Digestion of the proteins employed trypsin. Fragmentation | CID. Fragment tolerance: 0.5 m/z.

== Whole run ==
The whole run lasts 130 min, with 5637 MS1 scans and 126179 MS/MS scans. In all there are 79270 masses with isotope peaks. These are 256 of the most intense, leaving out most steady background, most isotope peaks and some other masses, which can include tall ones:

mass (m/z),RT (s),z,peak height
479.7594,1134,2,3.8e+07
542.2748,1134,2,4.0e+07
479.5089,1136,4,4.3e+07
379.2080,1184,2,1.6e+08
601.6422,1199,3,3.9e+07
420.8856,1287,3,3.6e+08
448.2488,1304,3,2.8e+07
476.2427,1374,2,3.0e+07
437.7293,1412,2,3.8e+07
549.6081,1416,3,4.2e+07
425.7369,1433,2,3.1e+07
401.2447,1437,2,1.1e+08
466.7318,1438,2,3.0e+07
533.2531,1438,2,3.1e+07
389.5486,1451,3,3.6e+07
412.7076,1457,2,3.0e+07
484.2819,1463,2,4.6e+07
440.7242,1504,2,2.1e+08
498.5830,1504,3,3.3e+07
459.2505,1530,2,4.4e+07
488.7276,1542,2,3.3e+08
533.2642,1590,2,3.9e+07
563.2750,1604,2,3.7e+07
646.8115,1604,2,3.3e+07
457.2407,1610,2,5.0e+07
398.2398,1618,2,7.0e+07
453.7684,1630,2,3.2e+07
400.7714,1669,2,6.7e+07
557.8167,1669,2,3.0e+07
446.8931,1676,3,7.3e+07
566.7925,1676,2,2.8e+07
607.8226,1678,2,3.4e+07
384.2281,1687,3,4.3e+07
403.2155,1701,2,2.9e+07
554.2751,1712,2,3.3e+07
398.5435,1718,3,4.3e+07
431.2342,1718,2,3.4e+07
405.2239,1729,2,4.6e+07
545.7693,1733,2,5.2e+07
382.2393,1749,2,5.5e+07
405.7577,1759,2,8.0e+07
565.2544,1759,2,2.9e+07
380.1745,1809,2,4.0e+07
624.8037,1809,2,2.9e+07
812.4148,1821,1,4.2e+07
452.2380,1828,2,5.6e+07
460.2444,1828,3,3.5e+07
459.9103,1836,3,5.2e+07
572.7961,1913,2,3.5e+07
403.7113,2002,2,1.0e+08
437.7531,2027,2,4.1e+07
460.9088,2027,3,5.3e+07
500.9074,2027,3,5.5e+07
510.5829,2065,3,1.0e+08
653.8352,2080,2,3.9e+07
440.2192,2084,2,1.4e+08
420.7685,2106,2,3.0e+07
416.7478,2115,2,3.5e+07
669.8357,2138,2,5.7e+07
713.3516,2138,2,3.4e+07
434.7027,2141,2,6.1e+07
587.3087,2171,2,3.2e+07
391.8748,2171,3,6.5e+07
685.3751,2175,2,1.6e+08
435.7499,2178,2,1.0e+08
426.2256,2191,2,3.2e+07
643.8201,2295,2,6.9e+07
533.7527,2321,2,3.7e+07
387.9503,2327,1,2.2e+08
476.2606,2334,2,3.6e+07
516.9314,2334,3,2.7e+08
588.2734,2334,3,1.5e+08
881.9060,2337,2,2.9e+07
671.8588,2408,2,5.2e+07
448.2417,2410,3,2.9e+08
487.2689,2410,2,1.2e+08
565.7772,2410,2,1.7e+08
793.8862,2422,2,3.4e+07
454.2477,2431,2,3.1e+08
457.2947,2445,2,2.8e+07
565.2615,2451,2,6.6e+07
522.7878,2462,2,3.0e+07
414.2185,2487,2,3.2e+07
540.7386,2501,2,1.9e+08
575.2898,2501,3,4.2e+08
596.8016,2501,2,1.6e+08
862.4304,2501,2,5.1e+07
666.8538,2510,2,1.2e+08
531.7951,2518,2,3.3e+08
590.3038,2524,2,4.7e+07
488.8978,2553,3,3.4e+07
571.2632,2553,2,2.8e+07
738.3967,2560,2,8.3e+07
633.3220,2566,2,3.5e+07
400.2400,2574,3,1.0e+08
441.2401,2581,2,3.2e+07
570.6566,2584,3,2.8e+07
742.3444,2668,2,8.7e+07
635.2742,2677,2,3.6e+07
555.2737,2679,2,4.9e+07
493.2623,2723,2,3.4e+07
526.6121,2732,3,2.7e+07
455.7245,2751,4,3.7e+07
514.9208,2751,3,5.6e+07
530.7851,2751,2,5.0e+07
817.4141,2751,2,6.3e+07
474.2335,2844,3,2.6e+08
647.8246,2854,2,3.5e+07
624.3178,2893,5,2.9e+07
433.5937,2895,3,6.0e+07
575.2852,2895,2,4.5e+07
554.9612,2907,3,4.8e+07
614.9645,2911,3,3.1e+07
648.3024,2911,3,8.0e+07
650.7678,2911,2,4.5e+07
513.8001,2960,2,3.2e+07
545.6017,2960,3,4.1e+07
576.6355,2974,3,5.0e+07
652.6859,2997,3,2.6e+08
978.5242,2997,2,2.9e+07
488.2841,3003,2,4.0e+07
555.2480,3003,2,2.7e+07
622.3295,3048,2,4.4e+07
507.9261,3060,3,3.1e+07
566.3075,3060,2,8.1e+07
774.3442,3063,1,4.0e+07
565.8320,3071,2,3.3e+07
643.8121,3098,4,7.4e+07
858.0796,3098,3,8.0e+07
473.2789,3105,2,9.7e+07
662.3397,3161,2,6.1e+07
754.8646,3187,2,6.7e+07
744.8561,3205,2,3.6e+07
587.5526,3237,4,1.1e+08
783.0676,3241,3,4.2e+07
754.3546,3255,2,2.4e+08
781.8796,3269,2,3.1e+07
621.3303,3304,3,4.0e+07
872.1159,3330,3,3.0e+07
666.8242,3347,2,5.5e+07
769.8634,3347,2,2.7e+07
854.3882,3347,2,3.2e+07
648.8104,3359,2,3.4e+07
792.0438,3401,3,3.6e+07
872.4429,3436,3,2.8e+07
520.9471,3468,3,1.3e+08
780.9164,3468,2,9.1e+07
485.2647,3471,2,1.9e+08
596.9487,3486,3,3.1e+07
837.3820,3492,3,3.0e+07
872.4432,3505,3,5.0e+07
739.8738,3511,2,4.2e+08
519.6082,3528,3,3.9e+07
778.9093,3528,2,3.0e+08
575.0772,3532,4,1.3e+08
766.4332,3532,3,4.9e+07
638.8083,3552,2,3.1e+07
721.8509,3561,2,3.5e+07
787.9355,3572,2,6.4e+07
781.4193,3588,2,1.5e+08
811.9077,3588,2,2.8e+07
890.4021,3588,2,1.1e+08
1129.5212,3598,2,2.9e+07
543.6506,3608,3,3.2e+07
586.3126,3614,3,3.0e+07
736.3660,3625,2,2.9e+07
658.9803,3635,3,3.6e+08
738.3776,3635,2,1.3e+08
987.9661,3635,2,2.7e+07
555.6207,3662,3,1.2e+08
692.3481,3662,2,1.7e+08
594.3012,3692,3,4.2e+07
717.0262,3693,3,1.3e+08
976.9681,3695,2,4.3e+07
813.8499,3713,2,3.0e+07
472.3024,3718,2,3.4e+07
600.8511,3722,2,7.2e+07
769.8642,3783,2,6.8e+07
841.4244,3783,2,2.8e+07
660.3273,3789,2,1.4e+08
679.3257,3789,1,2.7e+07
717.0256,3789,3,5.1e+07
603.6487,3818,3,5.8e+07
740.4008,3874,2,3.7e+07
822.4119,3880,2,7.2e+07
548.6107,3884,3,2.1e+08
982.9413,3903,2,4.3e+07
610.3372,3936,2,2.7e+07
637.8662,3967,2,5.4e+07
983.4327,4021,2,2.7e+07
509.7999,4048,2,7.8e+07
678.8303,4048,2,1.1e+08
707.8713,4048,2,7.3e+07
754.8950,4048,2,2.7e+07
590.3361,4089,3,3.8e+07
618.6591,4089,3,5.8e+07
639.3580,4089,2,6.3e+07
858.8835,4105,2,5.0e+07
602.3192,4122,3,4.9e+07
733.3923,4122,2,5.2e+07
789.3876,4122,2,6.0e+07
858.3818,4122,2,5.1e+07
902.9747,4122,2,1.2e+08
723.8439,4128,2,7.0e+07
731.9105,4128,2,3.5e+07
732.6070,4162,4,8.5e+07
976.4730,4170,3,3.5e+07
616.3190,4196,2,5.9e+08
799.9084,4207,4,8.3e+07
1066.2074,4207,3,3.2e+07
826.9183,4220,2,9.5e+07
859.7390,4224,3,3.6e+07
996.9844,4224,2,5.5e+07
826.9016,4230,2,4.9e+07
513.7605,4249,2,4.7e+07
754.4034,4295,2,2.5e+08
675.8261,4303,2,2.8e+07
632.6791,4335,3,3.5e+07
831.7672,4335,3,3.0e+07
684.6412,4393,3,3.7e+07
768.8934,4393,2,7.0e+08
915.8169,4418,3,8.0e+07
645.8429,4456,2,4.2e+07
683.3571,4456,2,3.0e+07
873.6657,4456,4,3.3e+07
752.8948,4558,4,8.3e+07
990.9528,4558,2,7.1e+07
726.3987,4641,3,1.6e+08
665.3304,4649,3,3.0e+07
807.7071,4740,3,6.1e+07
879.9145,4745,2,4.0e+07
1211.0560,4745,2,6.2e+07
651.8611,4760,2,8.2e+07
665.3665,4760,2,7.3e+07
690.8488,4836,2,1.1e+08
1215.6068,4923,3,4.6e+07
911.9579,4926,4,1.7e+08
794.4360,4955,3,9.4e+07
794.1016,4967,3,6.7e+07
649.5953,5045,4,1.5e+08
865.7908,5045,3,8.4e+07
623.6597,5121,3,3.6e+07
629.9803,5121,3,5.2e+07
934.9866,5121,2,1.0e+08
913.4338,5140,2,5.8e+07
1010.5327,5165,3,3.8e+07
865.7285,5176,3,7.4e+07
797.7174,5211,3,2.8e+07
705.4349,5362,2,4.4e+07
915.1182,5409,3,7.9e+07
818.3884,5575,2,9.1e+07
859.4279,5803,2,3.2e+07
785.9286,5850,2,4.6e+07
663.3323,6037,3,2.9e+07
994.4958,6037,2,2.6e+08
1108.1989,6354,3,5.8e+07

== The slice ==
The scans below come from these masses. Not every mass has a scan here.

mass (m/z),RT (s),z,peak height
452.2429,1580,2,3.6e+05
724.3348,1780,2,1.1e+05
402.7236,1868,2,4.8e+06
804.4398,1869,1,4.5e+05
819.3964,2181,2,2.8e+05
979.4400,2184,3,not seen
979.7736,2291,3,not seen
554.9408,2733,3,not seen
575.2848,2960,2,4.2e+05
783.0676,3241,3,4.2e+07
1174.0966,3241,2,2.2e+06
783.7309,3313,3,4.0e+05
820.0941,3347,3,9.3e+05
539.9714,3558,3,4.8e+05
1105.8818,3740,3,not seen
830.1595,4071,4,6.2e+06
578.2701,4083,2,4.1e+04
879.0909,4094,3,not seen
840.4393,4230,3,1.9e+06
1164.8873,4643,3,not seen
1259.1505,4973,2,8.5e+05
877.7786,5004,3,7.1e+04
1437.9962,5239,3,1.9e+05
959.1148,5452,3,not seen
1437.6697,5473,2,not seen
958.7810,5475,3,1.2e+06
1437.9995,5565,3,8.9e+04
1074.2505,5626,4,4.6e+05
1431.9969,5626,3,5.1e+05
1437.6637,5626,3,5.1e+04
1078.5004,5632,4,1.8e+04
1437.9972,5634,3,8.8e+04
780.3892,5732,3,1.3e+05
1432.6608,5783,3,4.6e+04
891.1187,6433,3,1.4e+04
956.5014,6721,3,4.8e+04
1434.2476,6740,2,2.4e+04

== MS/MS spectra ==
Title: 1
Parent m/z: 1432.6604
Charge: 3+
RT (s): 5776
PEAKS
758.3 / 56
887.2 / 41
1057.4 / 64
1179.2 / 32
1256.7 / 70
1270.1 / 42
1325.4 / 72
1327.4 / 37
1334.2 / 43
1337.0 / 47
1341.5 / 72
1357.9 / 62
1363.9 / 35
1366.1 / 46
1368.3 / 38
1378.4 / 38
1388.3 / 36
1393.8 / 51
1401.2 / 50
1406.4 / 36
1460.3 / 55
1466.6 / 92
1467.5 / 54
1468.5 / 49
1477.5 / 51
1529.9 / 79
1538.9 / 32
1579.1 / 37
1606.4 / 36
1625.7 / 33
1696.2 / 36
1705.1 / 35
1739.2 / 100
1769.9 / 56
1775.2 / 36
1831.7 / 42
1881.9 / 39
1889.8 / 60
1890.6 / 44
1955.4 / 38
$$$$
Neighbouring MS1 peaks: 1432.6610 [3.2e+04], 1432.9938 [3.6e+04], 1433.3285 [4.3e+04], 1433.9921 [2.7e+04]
Potential peptides:
1. EMQENDASMQNVVFDYLHATAFQ[Deamidated]GTPLAQ[Deamidated]AVEGPSENVR (prob. 0.15)
2. EMQENDASMQN[Deamidated]VVFDYLHATAFQGTPLAQ[Deamidated]AVEGPSENVR (prob. 0.10)
3. EMQENDASMQ[Deamidated]NVVFDYLHATAFQGTPLAQ[Deamidated]AVEGPSENVR (prob. 0.05)
4. EMQENDASMQN[Deamidated]VVFDYLHATAFQGTPLAQAVEGPSENVR picked at isotope +1 (prob. 0.05)
Peak labels, assuming the first: 758.3 y7, 887.2 y8 +E, 1057.4 y10 +AV, 1625.7 y16, 1337.0 y25(2+), 1460.3 y27(2+) +VF, 1696.2 y31(2+), 1775.2 y33(2+) +AS, 1889.8 y35(2+) +ND, 1705.1 b31(2+), 1769.9 b32(2+) +E

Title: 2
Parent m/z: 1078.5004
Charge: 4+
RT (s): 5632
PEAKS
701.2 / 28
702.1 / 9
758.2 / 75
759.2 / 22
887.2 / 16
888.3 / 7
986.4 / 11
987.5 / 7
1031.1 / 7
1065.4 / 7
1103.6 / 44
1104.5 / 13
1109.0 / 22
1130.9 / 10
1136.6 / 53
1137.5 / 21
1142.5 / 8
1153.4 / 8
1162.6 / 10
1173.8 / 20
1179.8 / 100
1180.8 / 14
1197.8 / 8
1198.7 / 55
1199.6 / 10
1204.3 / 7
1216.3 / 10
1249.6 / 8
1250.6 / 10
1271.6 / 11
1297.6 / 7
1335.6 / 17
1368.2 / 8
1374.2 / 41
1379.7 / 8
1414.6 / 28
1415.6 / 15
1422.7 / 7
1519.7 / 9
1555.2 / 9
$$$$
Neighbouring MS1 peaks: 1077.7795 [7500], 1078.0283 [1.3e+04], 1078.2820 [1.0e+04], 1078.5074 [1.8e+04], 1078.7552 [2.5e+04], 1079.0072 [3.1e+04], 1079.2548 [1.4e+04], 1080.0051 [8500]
Potential peptides:
1. EM[Oxidation]QENDASMQNVVFDYLHATAFQGTPLAQAVEGPSENVR picked at isotope +1 (prob. 0.55)
Peak labels: 701.2 y6, 758.2 y7 +G, 887.2 y8 +E, 986.4 y9 +V, 1422.7 b25(2+), 702.1 y6 isotope, 759.2 y7 isotope, 888.3 y8 isotope, 987.5 y9 isotope

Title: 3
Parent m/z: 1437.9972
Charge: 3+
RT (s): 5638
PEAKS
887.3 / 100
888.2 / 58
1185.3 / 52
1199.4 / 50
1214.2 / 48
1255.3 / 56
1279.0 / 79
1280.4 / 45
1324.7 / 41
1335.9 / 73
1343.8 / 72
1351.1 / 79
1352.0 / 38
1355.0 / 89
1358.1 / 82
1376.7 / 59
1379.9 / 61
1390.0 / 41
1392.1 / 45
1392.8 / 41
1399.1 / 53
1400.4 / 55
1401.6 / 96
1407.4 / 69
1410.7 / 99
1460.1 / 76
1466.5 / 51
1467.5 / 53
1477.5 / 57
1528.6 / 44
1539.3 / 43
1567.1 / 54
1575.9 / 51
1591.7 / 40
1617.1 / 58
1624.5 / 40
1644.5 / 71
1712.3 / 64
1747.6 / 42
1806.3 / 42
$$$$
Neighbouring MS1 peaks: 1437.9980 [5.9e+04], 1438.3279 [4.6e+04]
Potential peptides: unknown

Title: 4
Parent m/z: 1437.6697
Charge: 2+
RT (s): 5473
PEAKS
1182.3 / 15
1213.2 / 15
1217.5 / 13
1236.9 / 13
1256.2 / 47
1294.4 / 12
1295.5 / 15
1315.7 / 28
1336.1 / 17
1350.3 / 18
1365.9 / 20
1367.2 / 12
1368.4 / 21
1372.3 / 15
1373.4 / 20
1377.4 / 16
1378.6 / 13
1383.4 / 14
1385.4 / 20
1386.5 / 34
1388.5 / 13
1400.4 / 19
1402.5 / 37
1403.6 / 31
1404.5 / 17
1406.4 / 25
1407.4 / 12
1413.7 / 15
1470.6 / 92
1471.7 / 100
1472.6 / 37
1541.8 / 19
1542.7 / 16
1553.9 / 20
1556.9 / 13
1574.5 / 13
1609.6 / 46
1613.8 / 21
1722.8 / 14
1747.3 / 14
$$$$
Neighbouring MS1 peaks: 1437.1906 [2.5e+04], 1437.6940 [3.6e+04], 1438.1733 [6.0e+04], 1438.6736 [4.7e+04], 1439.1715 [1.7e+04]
Potential peptides:
1. IMKPQDFEYIWQNFVEQEEGESK (prob. 0.60)
Peak labels: 1295.5 y11, 1609.6 y13 +WQ, 1722.8 y14 +I, 1315.7 y21(2+)

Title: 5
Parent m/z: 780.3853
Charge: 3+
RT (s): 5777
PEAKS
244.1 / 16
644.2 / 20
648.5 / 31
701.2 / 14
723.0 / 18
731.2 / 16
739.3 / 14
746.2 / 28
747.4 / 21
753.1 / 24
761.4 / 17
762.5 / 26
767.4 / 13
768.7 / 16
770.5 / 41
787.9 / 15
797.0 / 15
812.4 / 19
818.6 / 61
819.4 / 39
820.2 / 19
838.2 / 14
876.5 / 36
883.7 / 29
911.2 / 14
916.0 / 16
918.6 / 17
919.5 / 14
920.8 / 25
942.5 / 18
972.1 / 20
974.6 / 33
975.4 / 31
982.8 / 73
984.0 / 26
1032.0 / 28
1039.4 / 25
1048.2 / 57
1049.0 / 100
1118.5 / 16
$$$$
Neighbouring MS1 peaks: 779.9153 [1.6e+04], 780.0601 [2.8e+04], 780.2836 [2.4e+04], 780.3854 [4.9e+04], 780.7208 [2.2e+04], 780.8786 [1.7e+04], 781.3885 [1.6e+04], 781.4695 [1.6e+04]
Potential peptides:
1. VAMQDATAQMAMLQ[Deamidated]FISSGLPK (prob. 0.70)
Peak labels: 244.1 y2 +PK, 701.2 y7, 812.4 y15(2+), 1118.5 b11, 746.2 b14(2+) +MLQ[Deamidated], 876.5 b16(2+) +FI, 1049.0 b20(2+), 767.4 y14-18(2+), 911.2 b17-18(2+), 982.8 b19-18(2+)

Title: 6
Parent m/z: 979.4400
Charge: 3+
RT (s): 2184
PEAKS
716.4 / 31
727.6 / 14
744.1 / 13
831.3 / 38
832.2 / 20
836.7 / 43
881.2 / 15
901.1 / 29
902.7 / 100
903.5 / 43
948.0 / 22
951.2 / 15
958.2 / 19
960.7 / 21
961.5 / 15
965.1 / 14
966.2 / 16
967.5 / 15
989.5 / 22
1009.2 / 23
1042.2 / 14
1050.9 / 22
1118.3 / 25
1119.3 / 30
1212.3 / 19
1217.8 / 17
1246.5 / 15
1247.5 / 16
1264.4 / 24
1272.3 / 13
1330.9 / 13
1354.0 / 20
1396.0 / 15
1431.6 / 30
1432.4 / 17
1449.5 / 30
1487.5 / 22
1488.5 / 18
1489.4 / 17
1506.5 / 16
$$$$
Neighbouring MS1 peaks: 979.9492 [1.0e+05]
Potential peptides:
1. ETPWHGQGQDQGQGPSQESAAEQGAVEK (prob. 0.99)
Peak labels: 831.3 y8, 989.5 y10 +SA, 1487.5 y15, 836.7 y17(2+) +GQ, 958.2 y19(2+) +DQ, 1050.9 y21(2+) +GQ, 1212.3 y24(2+) +HGQ, 1354.0 y26(2+) +PW, 902.7 y26(3+), 1264.4 b11, 1449.5 b13 +GQ, 1506.5 b14 +G, 1217.8 b23(2+), 1330.9 b26(2+) +GAV, 1119.3 b10-17, 1247.5 b11-17, 1431.6 b13-18, 901.1 y18(2+) or b17-18(2+), 1118.3 y11 or b10-18, 832.2 y8 isotope, 1432.4 b13-18 isotope, 1488.5 y15 isotope

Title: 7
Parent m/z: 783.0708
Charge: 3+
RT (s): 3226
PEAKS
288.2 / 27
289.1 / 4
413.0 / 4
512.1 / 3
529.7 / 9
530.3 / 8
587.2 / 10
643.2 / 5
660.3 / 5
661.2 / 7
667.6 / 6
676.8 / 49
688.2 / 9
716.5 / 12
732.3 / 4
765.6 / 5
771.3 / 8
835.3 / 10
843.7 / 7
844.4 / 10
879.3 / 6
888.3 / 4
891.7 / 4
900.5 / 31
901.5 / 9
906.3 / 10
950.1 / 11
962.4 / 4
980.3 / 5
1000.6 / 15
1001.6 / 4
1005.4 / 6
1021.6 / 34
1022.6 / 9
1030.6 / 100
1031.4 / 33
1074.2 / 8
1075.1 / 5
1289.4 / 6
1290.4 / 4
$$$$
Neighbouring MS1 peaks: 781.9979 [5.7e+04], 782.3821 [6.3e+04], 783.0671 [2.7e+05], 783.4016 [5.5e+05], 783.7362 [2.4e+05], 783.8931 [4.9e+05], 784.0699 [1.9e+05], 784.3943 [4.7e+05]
Potential peptides:
1. EAFTVIDQNRDGIIDKEDLR (prob. 0.99)
Peak labels: 288.2 y2 +LR, 660.3 y5 +KED, 888.3 y7 +ID, 529.7 y9(2+) +GI, 587.2 y10(2+) +D, 843.7 y14(2+), 900.5 y15(2+) +I, 950.1 y16(2+) +V, 1000.6 y17(2+) +T, 667.6 y17(3+), 1074.2 y18(2+) +F, 716.5 y18(3+), 661.2 b6, 1289.4 b11, 1030.6 b18(2+), 1021.6 b18-18(2+), 1290.4 b11 isotope

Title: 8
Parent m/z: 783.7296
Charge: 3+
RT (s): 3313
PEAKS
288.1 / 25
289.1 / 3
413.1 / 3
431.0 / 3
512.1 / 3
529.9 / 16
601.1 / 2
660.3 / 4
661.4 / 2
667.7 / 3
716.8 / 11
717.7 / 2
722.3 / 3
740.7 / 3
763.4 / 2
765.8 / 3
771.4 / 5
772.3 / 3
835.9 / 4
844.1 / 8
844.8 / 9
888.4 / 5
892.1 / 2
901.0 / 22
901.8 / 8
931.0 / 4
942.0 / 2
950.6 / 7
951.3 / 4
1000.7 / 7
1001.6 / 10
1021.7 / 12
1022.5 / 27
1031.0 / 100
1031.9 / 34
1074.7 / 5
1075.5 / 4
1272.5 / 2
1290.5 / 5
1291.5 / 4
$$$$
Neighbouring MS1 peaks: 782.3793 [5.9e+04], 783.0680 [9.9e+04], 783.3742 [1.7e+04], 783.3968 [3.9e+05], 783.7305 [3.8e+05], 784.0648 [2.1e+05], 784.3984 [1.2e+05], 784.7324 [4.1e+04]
Potential peptides:
1. EAFTVIDQ[Deamidated]NRDGIIDKEDLR picked at isotope +1 (prob. 0.50)
2. EAFTVIDQN[Deamidated]RDGIIDKEDLR picked at isotope +1 (prob. 0.35)
Peak labels, assuming the first: 288.1 y2 +LR, 660.3 y5 +KED, 1001.6 y8 +IID, 529.9 y9(2+) +G, 901.0 y15(2+), 950.6 y16(2+) +V, 1074.7 y18(2+) +FT, 716.8 y18(3+), 1290.5 b11, 1031.0 b18(2+), 431.0 b4-18, 1272.5 b11-18, 844.8 b15(2+) or y14(2+), 1291.5 b11 isotope

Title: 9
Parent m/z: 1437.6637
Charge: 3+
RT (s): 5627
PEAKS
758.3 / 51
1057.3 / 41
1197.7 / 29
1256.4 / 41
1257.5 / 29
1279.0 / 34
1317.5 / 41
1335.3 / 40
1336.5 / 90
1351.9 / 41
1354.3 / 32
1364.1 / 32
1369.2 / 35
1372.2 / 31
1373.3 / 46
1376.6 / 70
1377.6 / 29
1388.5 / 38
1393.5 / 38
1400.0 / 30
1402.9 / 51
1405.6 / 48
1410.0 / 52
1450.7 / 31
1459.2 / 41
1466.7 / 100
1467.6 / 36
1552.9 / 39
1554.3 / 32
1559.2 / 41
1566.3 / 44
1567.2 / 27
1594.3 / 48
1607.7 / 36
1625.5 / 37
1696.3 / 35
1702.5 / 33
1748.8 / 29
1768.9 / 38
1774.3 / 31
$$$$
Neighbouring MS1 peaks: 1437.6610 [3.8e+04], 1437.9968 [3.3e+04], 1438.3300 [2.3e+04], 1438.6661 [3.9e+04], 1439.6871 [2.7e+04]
Potential peptides:
1. EM[Oxidation]QENDASMQNVVFDYLHATAFQGTPLAQ[Deamidated]AVEGPSENVR (prob. 0.40)
2. EMQENDASM[Oxidation]QNVVFDYLHATAFQGTPLAQ[Deamidated]AVEGPSENVR (prob. 0.25)
3. EMQENDASM[Oxidation]QNVVFDYLHATAFQGTPLAQAVEGPSENVR picked at isotope +1 (prob. 0.20)
Peak labels, assuming the first: 758.3 y7, 1057.3 y10 +AVE, 1257.5 y12 +AQ[Deamidated], 1467.6 y14 +PL, 1197.7 y23(2+), 1279.0 y24(2+) +Y, 1336.5 y25(2+) +D, 1410.0 y26(2+) +F, 1566.3 y29(2+) +NVV, 1696.3 y31(2+) +MQ, 1393.5 b12, 1372.2 b24(2+)

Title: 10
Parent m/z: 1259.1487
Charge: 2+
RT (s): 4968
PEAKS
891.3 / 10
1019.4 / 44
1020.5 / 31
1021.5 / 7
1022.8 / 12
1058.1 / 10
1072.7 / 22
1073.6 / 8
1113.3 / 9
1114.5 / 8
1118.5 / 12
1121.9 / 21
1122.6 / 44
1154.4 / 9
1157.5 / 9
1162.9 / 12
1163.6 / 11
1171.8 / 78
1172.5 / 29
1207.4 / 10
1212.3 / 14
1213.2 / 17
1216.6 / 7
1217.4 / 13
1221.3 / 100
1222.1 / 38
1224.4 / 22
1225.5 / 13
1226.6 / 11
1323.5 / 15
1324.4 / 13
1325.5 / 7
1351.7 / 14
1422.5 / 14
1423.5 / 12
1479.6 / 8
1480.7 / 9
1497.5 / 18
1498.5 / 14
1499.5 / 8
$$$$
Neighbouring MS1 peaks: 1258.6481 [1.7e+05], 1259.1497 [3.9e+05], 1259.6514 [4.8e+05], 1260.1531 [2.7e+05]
Potential peptides:
1. KGPAPLNLEVPAYEFTSDDVVVVG picked at isotope +1 (prob. 0.75)
Peak labels: 1497.5 y14, 1019.4 b10, 1171.8 b22(2+), 1221.3 b23(2+) +V, 1020.5 b10 isotope, 1498.5 y14 isotope

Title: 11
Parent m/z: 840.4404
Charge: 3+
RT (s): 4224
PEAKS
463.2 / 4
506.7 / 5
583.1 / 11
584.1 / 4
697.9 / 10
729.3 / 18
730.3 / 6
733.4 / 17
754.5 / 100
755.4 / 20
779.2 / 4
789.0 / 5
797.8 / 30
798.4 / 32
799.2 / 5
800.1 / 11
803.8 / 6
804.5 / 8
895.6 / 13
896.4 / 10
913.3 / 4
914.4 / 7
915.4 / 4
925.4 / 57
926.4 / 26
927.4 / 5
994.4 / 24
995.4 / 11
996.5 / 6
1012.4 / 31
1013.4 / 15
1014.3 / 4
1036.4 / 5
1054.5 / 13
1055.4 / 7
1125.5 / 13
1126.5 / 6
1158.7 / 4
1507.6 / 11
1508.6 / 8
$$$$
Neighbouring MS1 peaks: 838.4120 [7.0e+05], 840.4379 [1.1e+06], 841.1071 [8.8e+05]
Potential peptides:
1. EQKEPVMAVPGDLAEPVPSLDLGK (prob. 0.90)
Peak labels: 729.3 y7, 925.4 y9 +PV, 463.2 y9(2+), 1054.5 y10 +E, 1125.5 y11 +A, 1507.6 y15, 754.5 y15(2+), 803.8 y16(2+) +V, 913.3 b8, 1012.4 b9 +V, 506.7 b9(2+), 697.9 b13(2+), 733.4 b14(2+) +A, 797.8 b15(2+) +E, 1158.7 b22(2+), 789.0 b15-18(2+), 895.6 b17(2+) or y18-18(2+), 730.3 y7 isotope, 926.4 y9 isotope, 1013.4 b9 isotope, 1055.4 y10 isotope, 1126.5 y11 isotope, 1508.6 y15 isotope

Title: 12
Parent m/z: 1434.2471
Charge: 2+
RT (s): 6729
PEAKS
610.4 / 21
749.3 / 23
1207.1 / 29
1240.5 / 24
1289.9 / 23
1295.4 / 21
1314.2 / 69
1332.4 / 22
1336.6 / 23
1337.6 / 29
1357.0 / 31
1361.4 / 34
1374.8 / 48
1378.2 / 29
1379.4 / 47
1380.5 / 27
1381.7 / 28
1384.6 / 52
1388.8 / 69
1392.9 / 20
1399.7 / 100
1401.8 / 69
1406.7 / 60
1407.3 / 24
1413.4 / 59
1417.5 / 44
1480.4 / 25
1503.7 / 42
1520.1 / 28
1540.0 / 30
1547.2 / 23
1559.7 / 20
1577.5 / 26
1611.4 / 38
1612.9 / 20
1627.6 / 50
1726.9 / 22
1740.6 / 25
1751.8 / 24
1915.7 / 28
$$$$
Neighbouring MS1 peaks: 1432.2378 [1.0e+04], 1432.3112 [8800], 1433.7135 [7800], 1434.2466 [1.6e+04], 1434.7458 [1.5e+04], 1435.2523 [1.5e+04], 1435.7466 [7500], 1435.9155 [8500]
Potential peptides:
1. LQPNLYVVAELFTGSEELDNIFVTR (prob. 0.90)
Peak labels: 749.3 y6, 1379.4 y12, 1480.4 y13 +T, 1627.6 y14 +F, 1740.6 y15 +L, 1314.2 y23(2+), 1240.5 b11, 1380.5 y12 isotope

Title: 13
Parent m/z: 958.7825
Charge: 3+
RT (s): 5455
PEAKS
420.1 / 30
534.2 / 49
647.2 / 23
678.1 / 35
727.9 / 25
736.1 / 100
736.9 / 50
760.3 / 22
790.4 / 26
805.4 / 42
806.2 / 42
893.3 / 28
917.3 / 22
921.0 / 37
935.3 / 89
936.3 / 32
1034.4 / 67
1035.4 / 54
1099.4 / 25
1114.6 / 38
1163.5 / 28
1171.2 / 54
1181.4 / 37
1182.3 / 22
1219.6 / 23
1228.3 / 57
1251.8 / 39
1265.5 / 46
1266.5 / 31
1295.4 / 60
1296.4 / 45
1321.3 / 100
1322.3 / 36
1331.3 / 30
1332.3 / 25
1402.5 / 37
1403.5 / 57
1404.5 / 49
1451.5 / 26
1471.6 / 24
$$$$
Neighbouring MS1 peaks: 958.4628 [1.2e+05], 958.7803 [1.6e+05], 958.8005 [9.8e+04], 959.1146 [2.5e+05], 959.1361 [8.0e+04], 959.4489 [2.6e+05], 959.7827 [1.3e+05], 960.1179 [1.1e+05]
Potential peptides:
1. IMKPQDFEYIWQNFVEQEEGESK (prob. 0.99)
Peak labels: 420.1 y4, 678.1 y6 +EE, 806.2 y7 +Q, 935.3 y8 +E, 1034.4 y9 +V, 1181.4 y10 +F, 1295.4 y11 +N, 805.4 y13(2+) +WQ, 1251.8 y20(2+), 1265.5 b10, 1451.5 b11 +W, 790.4 b12(2+) +Q, 1099.4 b17(2+), 1163.5 b18(2+) +E, 1228.3 b19(2+) +E, 1321.3 b21(2+) +GE, 917.3 y8-18, 921.0 b14(2+) or y22(3+), 936.3 y8 isotope, 1035.4 y9 isotope, 1182.3 y10 isotope, 1266.5 b10 isotope, 1296.4 y11 isotope

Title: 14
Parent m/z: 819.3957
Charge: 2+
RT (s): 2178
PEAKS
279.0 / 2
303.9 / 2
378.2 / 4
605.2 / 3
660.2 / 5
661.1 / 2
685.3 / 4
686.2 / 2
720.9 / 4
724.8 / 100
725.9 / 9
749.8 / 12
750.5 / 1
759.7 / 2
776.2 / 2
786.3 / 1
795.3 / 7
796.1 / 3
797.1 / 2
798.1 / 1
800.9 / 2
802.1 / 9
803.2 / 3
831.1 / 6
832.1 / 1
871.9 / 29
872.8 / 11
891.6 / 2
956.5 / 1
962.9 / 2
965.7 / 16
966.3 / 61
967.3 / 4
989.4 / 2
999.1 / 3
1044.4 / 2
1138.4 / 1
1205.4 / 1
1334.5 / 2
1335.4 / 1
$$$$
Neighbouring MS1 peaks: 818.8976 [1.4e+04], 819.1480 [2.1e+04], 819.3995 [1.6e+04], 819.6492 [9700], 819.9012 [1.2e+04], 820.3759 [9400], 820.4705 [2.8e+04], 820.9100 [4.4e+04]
Potential peptides:
1. [Gln->pyro-Glu]-QVHISGIRDSEEER (prob. 0.90)
Peak labels: 605.2 b6, 1334.5 b12, 1335.4 b12 isotope

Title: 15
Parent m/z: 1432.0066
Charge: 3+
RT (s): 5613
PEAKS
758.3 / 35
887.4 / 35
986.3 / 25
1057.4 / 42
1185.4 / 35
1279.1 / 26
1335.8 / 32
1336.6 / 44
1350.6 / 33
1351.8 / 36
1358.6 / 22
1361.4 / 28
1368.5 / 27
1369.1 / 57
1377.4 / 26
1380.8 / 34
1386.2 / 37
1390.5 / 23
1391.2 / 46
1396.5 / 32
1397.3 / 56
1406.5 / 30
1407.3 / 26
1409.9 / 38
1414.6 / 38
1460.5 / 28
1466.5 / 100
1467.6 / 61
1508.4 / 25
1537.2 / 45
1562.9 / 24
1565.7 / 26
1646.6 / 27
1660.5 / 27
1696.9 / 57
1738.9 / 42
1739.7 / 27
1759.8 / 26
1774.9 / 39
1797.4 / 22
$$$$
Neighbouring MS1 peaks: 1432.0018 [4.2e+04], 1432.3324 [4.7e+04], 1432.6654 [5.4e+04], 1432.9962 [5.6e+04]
Potential peptides:
1. EMQENDASMQNVVFDYLHATAFQGTPLAQAVEGPSENVR (prob. 0.90)
Peak labels: 758.3 y7, 887.4 y8 +E, 986.3 y9 +V, 1057.4 y10 +A, 1185.4 y11 +Q, 1466.5 y14 +PLA, 1279.1 y24(2+), 1336.6 y25(2+) +D, 1409.9 y26(2+) +F, 1508.4 y28(2+) +VV, 1565.7 y29(2+) +N, 1738.9 y32(2+) +SMQ, 1774.9 y33(2+) +A, 1377.4 b12, 1335.8 b23(2+), 1414.6 b25(2+) +GT, 1797.4 b33(2+), 1759.8 b32-18(2+), 1467.6 y14 isotope

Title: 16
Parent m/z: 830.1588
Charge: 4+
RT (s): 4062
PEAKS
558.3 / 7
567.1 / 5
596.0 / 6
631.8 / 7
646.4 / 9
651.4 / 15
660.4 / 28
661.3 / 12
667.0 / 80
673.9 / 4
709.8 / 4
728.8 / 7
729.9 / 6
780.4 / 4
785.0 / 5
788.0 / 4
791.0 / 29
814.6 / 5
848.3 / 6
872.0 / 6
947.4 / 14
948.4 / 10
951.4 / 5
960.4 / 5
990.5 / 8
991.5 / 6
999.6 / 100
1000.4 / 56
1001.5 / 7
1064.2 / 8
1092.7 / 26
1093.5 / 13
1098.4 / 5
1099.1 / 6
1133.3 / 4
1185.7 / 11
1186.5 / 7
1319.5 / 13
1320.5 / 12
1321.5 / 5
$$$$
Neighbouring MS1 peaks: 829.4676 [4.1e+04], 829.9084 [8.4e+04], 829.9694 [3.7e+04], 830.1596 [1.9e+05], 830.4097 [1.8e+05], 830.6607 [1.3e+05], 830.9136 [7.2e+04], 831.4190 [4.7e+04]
Potential peptides:
1. VDHQTGPIVWGEPGTN[Deamidated]GQHAFYQLIHQGTK picked at isotope +1 (prob. 0.85)
Peak labels: 872.0 y15(2+), 999.6 y18(2+) +PGT, 667.0 y18(3+), 1064.2 y19(2+) +E, 1092.7 y20(2+) +G, 1185.7 y21(2+) +W, 791.0 y21(3+), 848.3 b8, 947.4 b9 +V, 1133.3 b10 +W, 1319.5 b12 +GE, 660.4 b12(2+), 788.0 b15(2+) +PGT, 990.5 y18-18(2+), 651.4 b12-18(2+), 948.4 b9 isotope, 1320.5 b12 isotope

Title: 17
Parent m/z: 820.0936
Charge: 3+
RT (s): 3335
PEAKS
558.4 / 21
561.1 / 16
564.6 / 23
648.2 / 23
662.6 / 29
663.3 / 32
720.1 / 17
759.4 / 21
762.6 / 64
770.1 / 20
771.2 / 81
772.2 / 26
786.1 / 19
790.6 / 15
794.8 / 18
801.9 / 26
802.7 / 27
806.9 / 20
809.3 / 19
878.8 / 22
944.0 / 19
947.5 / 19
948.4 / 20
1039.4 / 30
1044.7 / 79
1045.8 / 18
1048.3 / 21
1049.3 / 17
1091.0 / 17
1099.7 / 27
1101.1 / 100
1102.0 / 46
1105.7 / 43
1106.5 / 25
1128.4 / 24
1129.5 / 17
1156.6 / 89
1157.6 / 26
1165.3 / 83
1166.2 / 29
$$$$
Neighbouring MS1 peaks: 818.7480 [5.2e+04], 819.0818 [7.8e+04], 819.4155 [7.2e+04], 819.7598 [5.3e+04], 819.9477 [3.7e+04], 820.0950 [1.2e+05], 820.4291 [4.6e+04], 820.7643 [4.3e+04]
Potential peptides:
1. KQISNLQQSISDAEQRGENALK picked at isotope +1 (prob. 0.65)
2. KQ[Deamidated]ISNLQQSISDAEQRGENALK (prob. 0.05)
Peak labels, assuming the first: 558.4 y10(2+), 759.4 y14(2+), 944.0 y17(2+) +LQQ, 1101.1 y20(2+) +ISN, 1165.3 y21(2+) +Q, 1099.7 b20(2+), 1044.7 y19(2+) or y9

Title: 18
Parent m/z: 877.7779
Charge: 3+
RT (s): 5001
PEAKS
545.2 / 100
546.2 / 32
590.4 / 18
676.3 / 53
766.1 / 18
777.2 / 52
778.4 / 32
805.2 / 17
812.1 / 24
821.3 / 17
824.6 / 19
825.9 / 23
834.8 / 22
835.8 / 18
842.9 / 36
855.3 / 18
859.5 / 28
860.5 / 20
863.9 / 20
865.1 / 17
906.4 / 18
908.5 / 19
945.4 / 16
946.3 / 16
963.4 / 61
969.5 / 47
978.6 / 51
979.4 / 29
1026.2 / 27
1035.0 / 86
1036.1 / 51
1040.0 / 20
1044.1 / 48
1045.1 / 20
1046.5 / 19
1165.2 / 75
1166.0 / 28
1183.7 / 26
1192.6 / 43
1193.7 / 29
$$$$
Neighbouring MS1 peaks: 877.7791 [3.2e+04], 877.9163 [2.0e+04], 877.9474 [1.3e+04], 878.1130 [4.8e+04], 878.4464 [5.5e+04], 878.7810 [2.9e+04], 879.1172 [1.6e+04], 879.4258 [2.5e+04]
Potential peptides:
1. GLQVVEHACSVTSLMLGETMPSITK (prob. 0.90)
Peak labels: 545.2 y5, 676.3 y6 +M, 777.2 y7 +T, 906.4 y8 +E, 963.4 y9 +G, 821.3 y23(3+), 834.8 b16(2+), 863.9 b17(2+) +G, 978.6 b19(2+) +ET, 1044.1 b20(2+) +M, 1192.6 b23(2+) +PSI, 945.4 y9-18, 825.9 b16-18(2+), 969.5 b19-18(2+), 1035.0 b20-18(2+), 546.2 y5 isotope

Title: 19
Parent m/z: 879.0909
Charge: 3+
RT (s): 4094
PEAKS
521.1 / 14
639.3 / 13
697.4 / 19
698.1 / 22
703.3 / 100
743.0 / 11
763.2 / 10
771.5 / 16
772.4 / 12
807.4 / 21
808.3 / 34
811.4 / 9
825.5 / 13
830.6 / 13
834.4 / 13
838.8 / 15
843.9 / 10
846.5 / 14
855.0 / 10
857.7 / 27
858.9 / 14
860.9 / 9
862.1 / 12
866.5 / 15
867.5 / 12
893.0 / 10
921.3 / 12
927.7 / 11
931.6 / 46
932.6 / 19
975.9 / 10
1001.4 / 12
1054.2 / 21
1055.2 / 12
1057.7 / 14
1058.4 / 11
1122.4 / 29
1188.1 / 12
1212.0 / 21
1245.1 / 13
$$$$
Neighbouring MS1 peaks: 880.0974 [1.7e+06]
Potential peptides:
1. ELEEISERLEEAGGATSAQ[Deamidated]IEMNK (prob. 0.45)
2. ELEEISERLEEAGGATSAQIEMNK picked at isotope +1 (prob. 0.35)
3. ELEEISERLEEAGGATSAQIEMN[Deamidated]K (prob. 0.10)
Peak labels, assuming the first: 521.1 y4, 834.4 y7 +AQ[Deamidated]I, 921.3 y8 +S, 825.5 y16(2+), 807.4 b15(2+), 857.7 b16(2+) +T, 1001.4 b19(2+) +SAQ[Deamidated], 1122.4 b21(2+) +IE, 763.2 y6 or b14-18(2+), 1188.1 b22(2+) or y22-18(2+)

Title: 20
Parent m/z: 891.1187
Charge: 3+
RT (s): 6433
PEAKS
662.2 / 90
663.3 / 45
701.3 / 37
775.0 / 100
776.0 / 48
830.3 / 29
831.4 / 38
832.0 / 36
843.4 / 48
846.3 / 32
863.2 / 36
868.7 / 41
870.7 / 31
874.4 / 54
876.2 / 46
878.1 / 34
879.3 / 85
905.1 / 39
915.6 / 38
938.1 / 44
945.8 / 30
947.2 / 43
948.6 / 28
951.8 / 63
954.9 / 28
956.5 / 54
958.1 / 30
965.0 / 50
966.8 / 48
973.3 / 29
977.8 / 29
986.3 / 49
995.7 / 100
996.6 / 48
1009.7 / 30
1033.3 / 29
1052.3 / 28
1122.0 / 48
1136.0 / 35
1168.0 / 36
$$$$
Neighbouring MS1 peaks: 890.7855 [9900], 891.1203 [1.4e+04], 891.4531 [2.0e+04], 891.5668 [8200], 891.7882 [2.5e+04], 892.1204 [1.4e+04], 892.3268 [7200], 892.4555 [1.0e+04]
Potential peptides:
1. NLGNSC[Carbamidomethyl]YLNSVVQVLFSIPDFQR picked at isotope +1 (prob. 0.50)
Peak labels: 662.2 y5, 1009.7 y8 +FSI, 831.4 b15(2+), 905.1 b16(2+) +F, 948.6 b17(2+) +S, 663.3 y5 isotope

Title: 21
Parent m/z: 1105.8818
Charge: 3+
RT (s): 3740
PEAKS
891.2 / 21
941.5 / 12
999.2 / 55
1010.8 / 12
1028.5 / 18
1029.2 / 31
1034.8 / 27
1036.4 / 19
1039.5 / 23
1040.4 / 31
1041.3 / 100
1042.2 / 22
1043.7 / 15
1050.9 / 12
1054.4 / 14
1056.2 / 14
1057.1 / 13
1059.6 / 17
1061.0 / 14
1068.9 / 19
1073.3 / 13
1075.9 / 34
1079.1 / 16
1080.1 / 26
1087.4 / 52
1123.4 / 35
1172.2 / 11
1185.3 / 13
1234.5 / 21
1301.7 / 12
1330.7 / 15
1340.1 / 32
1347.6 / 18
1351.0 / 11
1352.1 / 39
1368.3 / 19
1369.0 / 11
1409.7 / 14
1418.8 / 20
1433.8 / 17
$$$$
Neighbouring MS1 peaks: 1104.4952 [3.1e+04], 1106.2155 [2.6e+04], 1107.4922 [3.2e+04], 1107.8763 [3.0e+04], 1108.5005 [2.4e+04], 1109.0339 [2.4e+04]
Potential peptides:
1. VDHQTGPIVWGEPGTNGQHAFYQLIHQGTK (prob. 0.60)
Peak labels: 1087.4 y9, 999.2 y18(2+), 1185.3 y21(2+) +WGE, 1340.1 y24(2+) +PIV, 1368.3 y25(2+) +G, 1418.8 y26(2+) +T, 1034.8 y28(3+) +HQ, 1041.3 b20(2+), 1301.7 b12-18, 1234.5 y10 or y22(2+)

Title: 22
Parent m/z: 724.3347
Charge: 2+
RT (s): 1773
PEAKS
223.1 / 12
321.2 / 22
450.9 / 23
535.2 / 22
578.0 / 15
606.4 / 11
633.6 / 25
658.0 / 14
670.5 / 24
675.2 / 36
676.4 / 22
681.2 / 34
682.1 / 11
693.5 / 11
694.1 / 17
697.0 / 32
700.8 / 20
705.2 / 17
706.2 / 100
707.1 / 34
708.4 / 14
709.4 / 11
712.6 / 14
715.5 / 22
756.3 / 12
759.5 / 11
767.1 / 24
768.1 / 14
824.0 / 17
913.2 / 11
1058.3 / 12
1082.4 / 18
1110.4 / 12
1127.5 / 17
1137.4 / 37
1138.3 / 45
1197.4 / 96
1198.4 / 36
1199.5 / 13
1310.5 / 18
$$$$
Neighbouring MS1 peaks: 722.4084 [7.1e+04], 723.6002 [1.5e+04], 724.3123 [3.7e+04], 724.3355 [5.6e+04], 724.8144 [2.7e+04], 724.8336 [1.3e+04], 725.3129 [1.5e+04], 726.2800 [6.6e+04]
Potential peptides:
1. HIDCAQVYQNEK (prob. 0.65)
2. HIDC[Carbamidomethyl]AAVYQNEK (prob. 0.15)
More than one sequence is compatible with the scan.
Peak labels, assuming the first: 681.2 y5, 1082.4 y9, 1197.4 y10 +D, 1310.5 y11 +I, 767.1 b7, 1058.3 b9 +YQ, 450.9 b4-18, 913.2 b8-17, 223.1 a2, 715.5 precursor-18(2+), 682.1 y5 isotope, 768.1 b7 isotope, 1198.4 y10 isotope

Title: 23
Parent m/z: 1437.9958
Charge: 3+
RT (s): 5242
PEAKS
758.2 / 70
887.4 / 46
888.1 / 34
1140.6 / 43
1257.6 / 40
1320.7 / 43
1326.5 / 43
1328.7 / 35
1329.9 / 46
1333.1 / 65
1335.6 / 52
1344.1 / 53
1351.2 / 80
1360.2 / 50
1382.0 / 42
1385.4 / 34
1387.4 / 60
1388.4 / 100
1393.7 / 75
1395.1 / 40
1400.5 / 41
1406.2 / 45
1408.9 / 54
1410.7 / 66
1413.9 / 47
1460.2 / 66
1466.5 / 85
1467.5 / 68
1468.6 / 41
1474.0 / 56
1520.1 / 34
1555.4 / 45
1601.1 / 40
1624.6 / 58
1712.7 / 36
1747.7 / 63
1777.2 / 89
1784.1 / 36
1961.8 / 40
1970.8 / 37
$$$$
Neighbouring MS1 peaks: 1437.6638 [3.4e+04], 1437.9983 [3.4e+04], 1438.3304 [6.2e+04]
Potential peptides:
1. EMQENDASM[Oxidation]QNVVFDYLHATAFQ[Deamidated]GTPLAQAVEGPSENVR picked at isotope +1 (prob. 0.50)
2. EMQENDASM[Oxidation]QNVVFDYLHATAFQ[Deamidated]GTPLAQ[Deamidated]AVEGPSENVR (prob. 0.05)
Peak labels, assuming the first: 758.2 y7, 887.4 y8 +E, 1466.5 y14, 1624.6 y16 +GT, 1460.2 y27(2+), 1747.7 y32(2+), 1961.8 y36(2+), 1351.2 y37(3+) +Q, 1344.1 b23(2+), 1712.7 b31(2+), 1777.2 b32(2+) +E, 1467.5 y14 isotope

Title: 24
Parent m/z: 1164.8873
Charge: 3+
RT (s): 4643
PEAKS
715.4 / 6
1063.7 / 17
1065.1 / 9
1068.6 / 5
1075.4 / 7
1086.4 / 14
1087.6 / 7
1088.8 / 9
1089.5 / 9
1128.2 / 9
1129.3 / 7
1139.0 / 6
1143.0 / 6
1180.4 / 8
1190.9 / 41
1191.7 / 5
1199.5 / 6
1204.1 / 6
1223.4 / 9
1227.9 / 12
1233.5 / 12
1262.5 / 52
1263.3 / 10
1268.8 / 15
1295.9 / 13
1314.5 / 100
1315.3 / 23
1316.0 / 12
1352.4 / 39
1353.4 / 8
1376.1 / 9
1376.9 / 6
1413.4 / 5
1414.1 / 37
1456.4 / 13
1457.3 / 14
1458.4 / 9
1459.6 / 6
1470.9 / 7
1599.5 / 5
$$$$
Potential peptides:
1. FRC[Carbamidomethyl]PETLFQPSFIGMESAGIHETTYNSIMK picked at isotope +1 (prob. 0.25)
2. FRC[Carbamidomethyl]PETLFQ[Deamidated]PSFIGMESAGIHETTYNSIMK (prob. 0.15)
Peak labels, assuming the first: 1086.4 y9, 1223.4 y10 +H, 1065.1 y19(2+), 1063.7 y28(3+), 1068.6 y9-18, 1457.3 y26-18(2+), 1087.6 y9 isotope

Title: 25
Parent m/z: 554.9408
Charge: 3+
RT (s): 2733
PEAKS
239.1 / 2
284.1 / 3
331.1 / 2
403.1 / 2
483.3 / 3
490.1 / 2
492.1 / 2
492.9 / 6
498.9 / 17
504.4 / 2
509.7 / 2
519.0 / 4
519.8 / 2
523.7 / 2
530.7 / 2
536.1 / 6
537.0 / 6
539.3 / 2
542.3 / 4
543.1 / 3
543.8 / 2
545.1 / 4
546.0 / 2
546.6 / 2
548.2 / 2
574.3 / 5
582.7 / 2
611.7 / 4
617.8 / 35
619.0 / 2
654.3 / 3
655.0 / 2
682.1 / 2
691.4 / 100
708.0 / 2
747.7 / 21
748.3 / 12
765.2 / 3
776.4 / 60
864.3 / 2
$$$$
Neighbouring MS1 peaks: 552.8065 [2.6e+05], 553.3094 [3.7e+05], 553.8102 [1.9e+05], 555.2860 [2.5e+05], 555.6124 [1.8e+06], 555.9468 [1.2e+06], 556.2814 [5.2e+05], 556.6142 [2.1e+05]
Potential peptides: no peptide assigned

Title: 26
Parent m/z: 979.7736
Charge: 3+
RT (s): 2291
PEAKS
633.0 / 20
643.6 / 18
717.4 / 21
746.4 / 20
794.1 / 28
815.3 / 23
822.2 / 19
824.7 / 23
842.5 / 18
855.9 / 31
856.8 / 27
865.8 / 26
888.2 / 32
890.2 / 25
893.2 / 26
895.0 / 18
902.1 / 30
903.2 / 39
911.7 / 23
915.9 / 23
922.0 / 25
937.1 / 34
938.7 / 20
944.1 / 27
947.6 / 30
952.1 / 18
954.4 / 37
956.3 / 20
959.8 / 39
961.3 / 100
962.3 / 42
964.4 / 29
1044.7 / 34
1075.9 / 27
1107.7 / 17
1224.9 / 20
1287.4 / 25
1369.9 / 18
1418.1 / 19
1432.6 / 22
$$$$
Potential peptides: unknown

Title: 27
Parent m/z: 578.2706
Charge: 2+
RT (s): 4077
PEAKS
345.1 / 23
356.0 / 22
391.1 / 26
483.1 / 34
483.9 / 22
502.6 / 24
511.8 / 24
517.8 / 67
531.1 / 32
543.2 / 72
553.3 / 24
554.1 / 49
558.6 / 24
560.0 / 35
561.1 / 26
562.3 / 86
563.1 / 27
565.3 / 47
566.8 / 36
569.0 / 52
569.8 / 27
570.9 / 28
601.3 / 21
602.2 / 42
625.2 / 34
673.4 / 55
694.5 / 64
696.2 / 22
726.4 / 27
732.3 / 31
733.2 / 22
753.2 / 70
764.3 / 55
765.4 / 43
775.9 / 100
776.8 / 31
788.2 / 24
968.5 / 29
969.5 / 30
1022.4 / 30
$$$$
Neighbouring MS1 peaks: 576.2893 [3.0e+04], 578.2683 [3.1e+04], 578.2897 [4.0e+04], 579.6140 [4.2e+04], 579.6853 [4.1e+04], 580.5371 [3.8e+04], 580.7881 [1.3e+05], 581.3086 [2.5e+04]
Potential peptides:
1. AIGAFAAADSFD (prob. 0.99)
Peak labels: 483.1 y4, 554.1 y5 +A, 625.2 y6 +A, 696.2 y7 +A, 531.1 b6, 602.2 b7 +A, 673.4 b8 +A, 788.2 b9 +D, 1022.4 b11 +SF, 569.0 precursor-18(2+)

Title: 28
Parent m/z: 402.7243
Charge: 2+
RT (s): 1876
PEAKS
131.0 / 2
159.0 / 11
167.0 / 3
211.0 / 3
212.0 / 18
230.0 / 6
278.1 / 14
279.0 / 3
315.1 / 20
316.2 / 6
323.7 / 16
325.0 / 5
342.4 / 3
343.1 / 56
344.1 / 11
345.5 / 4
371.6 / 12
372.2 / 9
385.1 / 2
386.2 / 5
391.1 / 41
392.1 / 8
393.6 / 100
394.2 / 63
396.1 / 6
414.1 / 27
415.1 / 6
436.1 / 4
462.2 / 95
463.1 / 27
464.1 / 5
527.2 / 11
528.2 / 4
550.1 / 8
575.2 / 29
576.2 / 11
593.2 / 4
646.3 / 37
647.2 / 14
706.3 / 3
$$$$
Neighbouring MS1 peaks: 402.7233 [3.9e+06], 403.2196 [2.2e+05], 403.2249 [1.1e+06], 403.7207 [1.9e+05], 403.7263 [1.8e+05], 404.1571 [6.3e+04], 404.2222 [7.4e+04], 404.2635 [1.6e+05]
Potential peptides:
1. GTAIAICR (prob. 0.99)
Peak labels: 278.1 y2 +CR, 391.1 y3 +I, 462.2 y4 +A, 575.2 y5 +I, 646.3 y6 +A, 323.7 y6(2+), 159.0 b2 +GT, 230.0 b3 +A, 343.1 b4 +I, 414.1 b5 +A, 527.2 b6 +I, 212.0 b3-18, 325.0 b4-18, 396.1 b5-18, 131.0 a2, 386.2 a5, 393.6 precursor-18(2+), 392.1 y3 isotope, 415.1 b5 isotope, 463.1 y4 isotope, 528.2 b6 isotope, 576.2 y5 isotope, 647.2 y6 isotope

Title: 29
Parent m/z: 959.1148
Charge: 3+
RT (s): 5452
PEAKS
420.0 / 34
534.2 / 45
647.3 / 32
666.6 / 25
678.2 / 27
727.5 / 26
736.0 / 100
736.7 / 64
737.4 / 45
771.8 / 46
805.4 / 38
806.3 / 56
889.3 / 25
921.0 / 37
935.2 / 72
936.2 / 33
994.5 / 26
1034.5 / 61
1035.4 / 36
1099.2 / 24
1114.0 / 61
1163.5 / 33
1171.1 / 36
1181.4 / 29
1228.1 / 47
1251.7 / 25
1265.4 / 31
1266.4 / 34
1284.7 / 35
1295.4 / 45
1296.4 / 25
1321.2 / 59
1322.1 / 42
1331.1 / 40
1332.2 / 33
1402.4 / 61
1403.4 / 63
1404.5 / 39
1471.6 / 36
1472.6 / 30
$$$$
Potential peptides:
1. IMKPQDFEYIWQNFVEQEEGESK picked at isotope +1 (prob. 0.90)
Peak labels: 420.0 y4, 678.2 y6 +EE, 806.3 y7 +Q, 935.2 y8 +E, 1034.5 y9 +V, 1181.4 y10 +F, 1295.4 y11 +N, 805.4 y13(2+) +WQ, 1251.7 y20(2+), 1265.4 b10, 921.0 b14(2+), 1099.2 b17(2+) +VEQ, 1163.5 b18(2+) +E, 1228.1 b19(2+) +E, 1321.2 b21(2+) +GE, 936.2 y8 isotope, 1035.4 y9 isotope, 1296.4 y11 isotope

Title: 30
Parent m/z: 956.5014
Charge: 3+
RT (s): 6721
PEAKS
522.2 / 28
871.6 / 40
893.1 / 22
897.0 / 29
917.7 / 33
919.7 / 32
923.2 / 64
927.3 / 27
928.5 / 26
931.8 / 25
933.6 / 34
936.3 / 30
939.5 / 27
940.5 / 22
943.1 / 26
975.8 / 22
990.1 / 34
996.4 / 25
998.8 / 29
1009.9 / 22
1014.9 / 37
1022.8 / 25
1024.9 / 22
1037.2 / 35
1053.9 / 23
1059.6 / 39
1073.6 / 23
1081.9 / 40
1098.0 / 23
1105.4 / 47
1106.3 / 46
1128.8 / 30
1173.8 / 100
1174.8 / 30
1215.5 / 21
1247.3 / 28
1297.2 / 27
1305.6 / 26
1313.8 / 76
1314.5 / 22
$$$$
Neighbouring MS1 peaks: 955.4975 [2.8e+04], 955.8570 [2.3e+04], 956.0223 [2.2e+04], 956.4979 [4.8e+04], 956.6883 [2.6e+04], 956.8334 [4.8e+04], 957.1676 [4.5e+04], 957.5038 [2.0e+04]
Potential peptides:
1. LQPNLYVVAELFTGSEELDNIFVTR (prob. 0.60)
Peak labels: 522.2 y4, 1313.8 y23(2+), 927.3 b8, 1173.8 b21(2+), 1247.3 b22(2+) +F, 1297.2 b23(2+) +V, 1305.6 y11-17

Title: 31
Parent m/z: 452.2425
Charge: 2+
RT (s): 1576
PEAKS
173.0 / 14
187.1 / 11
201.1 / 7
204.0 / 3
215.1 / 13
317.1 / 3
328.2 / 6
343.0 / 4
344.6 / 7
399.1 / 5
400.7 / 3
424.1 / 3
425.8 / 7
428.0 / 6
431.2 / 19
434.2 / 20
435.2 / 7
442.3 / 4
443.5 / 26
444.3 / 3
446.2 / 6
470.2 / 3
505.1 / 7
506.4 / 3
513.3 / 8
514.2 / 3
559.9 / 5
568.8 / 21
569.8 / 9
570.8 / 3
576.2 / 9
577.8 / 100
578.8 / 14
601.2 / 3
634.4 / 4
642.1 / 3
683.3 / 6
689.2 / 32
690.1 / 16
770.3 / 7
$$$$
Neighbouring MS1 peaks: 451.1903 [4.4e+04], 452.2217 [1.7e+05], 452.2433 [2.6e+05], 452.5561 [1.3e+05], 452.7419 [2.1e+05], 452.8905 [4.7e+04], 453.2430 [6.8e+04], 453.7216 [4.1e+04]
Potential peptides:
1. TLLAAGDKD (prob. 0.99)
Peak labels: 434.2 y4, 505.1 y5 +A, 576.2 y6 +A, 689.2 y7 +L, 215.1 b2 +TL, 328.2 b3 +L, 399.1 b4 +A, 470.2 b5 +A, 642.1 b7 +GD, 770.3 b8 +K, 187.1 a2, 435.2 y4 isotope, 690.1 y7 isotope

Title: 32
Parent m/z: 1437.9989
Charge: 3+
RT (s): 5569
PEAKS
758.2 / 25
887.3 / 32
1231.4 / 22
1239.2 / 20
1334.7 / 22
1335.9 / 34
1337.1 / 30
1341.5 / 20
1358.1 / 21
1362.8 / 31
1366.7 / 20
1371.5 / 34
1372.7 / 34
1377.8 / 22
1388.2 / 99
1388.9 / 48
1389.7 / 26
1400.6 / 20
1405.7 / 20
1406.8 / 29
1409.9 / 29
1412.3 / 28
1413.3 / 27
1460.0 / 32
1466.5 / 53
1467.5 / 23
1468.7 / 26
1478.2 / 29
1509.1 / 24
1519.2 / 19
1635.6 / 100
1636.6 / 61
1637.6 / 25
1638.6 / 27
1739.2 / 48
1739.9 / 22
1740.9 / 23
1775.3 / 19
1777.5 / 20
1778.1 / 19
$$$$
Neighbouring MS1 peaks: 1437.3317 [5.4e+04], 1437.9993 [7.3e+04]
Potential peptides:
1. EM[Oxidation]QENDASMQNVVFDYLHATAFQ[Deamidated]GTPLAQAVEGPSENVR picked at isotope +1 (prob. 0.50)
2. EM[Oxidation]Q[Deamidated]ENDASMQNVVFDYLHATAFQGTPLAQAVEGPSENVR picked at isotope +1 (prob. 0.20)
Peak labels, assuming the first: 758.2 y7, 887.3 y8 +E, 1466.5 y14, 1409.9 y26(2+), 1460.0 y27(2+) +V, 1509.1 y28(2+) +V, 1739.2 y32(2+), 1775.3 y33(2+) +A, 1372.7 b24(2+), 1777.5 b32(2+), 1519.2 b27-18(2+), 1467.5 y14 isotope

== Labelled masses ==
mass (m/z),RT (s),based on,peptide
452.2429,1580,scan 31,TLLAAGDKD
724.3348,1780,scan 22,HIDCAQVYQNEK (uncertain)
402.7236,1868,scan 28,GTAIAICR
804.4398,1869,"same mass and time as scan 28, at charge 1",GTAIAICR
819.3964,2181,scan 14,[Gln->pyro-Glu]-QVHISGIRDSEEER
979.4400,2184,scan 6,ETPWHGQGQDQGQGPSQESAAEQGAVEK
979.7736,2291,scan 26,no label
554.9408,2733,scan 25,no label
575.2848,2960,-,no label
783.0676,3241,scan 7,EAFTVIDQNRDGIIDKEDLR
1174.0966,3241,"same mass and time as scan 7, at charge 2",EAFTVIDQNRDGIIDKEDLR
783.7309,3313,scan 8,EAFTVIDQ[Deamidated]NRDGIIDKEDLR picked at isotope +1 (uncertain)
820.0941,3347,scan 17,KQISNLQQSISDAEQRGENALK picked at isotope +1 (uncertain)
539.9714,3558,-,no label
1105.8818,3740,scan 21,VDHQTGPIVWGEPGTNGQHAFYQLIHQGTK (uncertain)
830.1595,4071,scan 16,VDHQTGPIVWGEPGTN[Deamidated]GQHAFYQLIHQGTK picked at isotope +1
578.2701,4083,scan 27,AIGAFAAADSFD
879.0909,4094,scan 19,ELEEISERLEEAGGATSAQ[Deamidated]IEMNK (modification uncertain)
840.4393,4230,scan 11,EQKEPVMAVPGDLAEPVPSLDLGK
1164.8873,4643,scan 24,FRC[Carbamidomethyl]PETLFQPSFIGMESAGIHETTYNSIMK picked at isotope +1 (only a guess)
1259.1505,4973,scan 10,KGPAPLNLEVPAYEFTSDDVVVVG picked at isotope +1 (uncertain)
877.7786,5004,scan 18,GLQVVEHACSVTSLMLGETMPSITK
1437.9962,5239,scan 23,EMQENDASM[Oxidation]QNVVFDYLHATAFQ[Deamidated]GTPLAQAVEGPSENVR picked at isotope +1 (uncertain)
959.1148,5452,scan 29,IMKPQDFEYIWQNFVEQEEGESK picked at isotope +1
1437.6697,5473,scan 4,IMKPQDFEYIWQNFVEQEEGESK (uncertain)
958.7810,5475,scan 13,IMKPQDFEYIWQNFVEQEEGESK
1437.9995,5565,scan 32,EM[Oxidation]QENDASMQNVVFDYLHATAFQ[Deamidated]GTPLAQAVEGPSENVR picked at isotope +1 (uncertain)
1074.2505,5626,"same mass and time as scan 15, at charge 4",EMQENDASMQNVVFDYLHATAFQGTPLAQAVEGPSENVR
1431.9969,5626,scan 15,EMQENDASMQNVVFDYLHATAFQGTPLAQAVEGPSENVR
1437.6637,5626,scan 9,EM[Oxidation]QENDASMQNVVFDYLHATAFQGTPLAQ[Deamidated]AVEGPSENVR (modification uncertain)
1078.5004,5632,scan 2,EM[Oxidation]QENDASMQNVVFDYLHATAFQGTPLAQAVEGPSENVR picked at isotope +1 (uncertain)
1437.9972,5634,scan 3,no label
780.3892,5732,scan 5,VAMQDATAQMAMLQ[Deamidated]FISSGLPK (uncertain)
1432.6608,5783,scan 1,EMQENDASMQNVVFDYLHATAFQ[Deamidated]GTPLAQ[Deamidated]AVEGPSENVR (only a guess)
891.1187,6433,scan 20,NLGNSC[Carbamidomethyl]YLNSVVQVLFSIPDFQR picked at isotope +1 (only a guess)
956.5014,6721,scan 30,LQPNLYVVAELFTGSEELDNIFVTR (uncertain)
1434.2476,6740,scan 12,LQPNLYVVAELFTGSEELDNIFVTR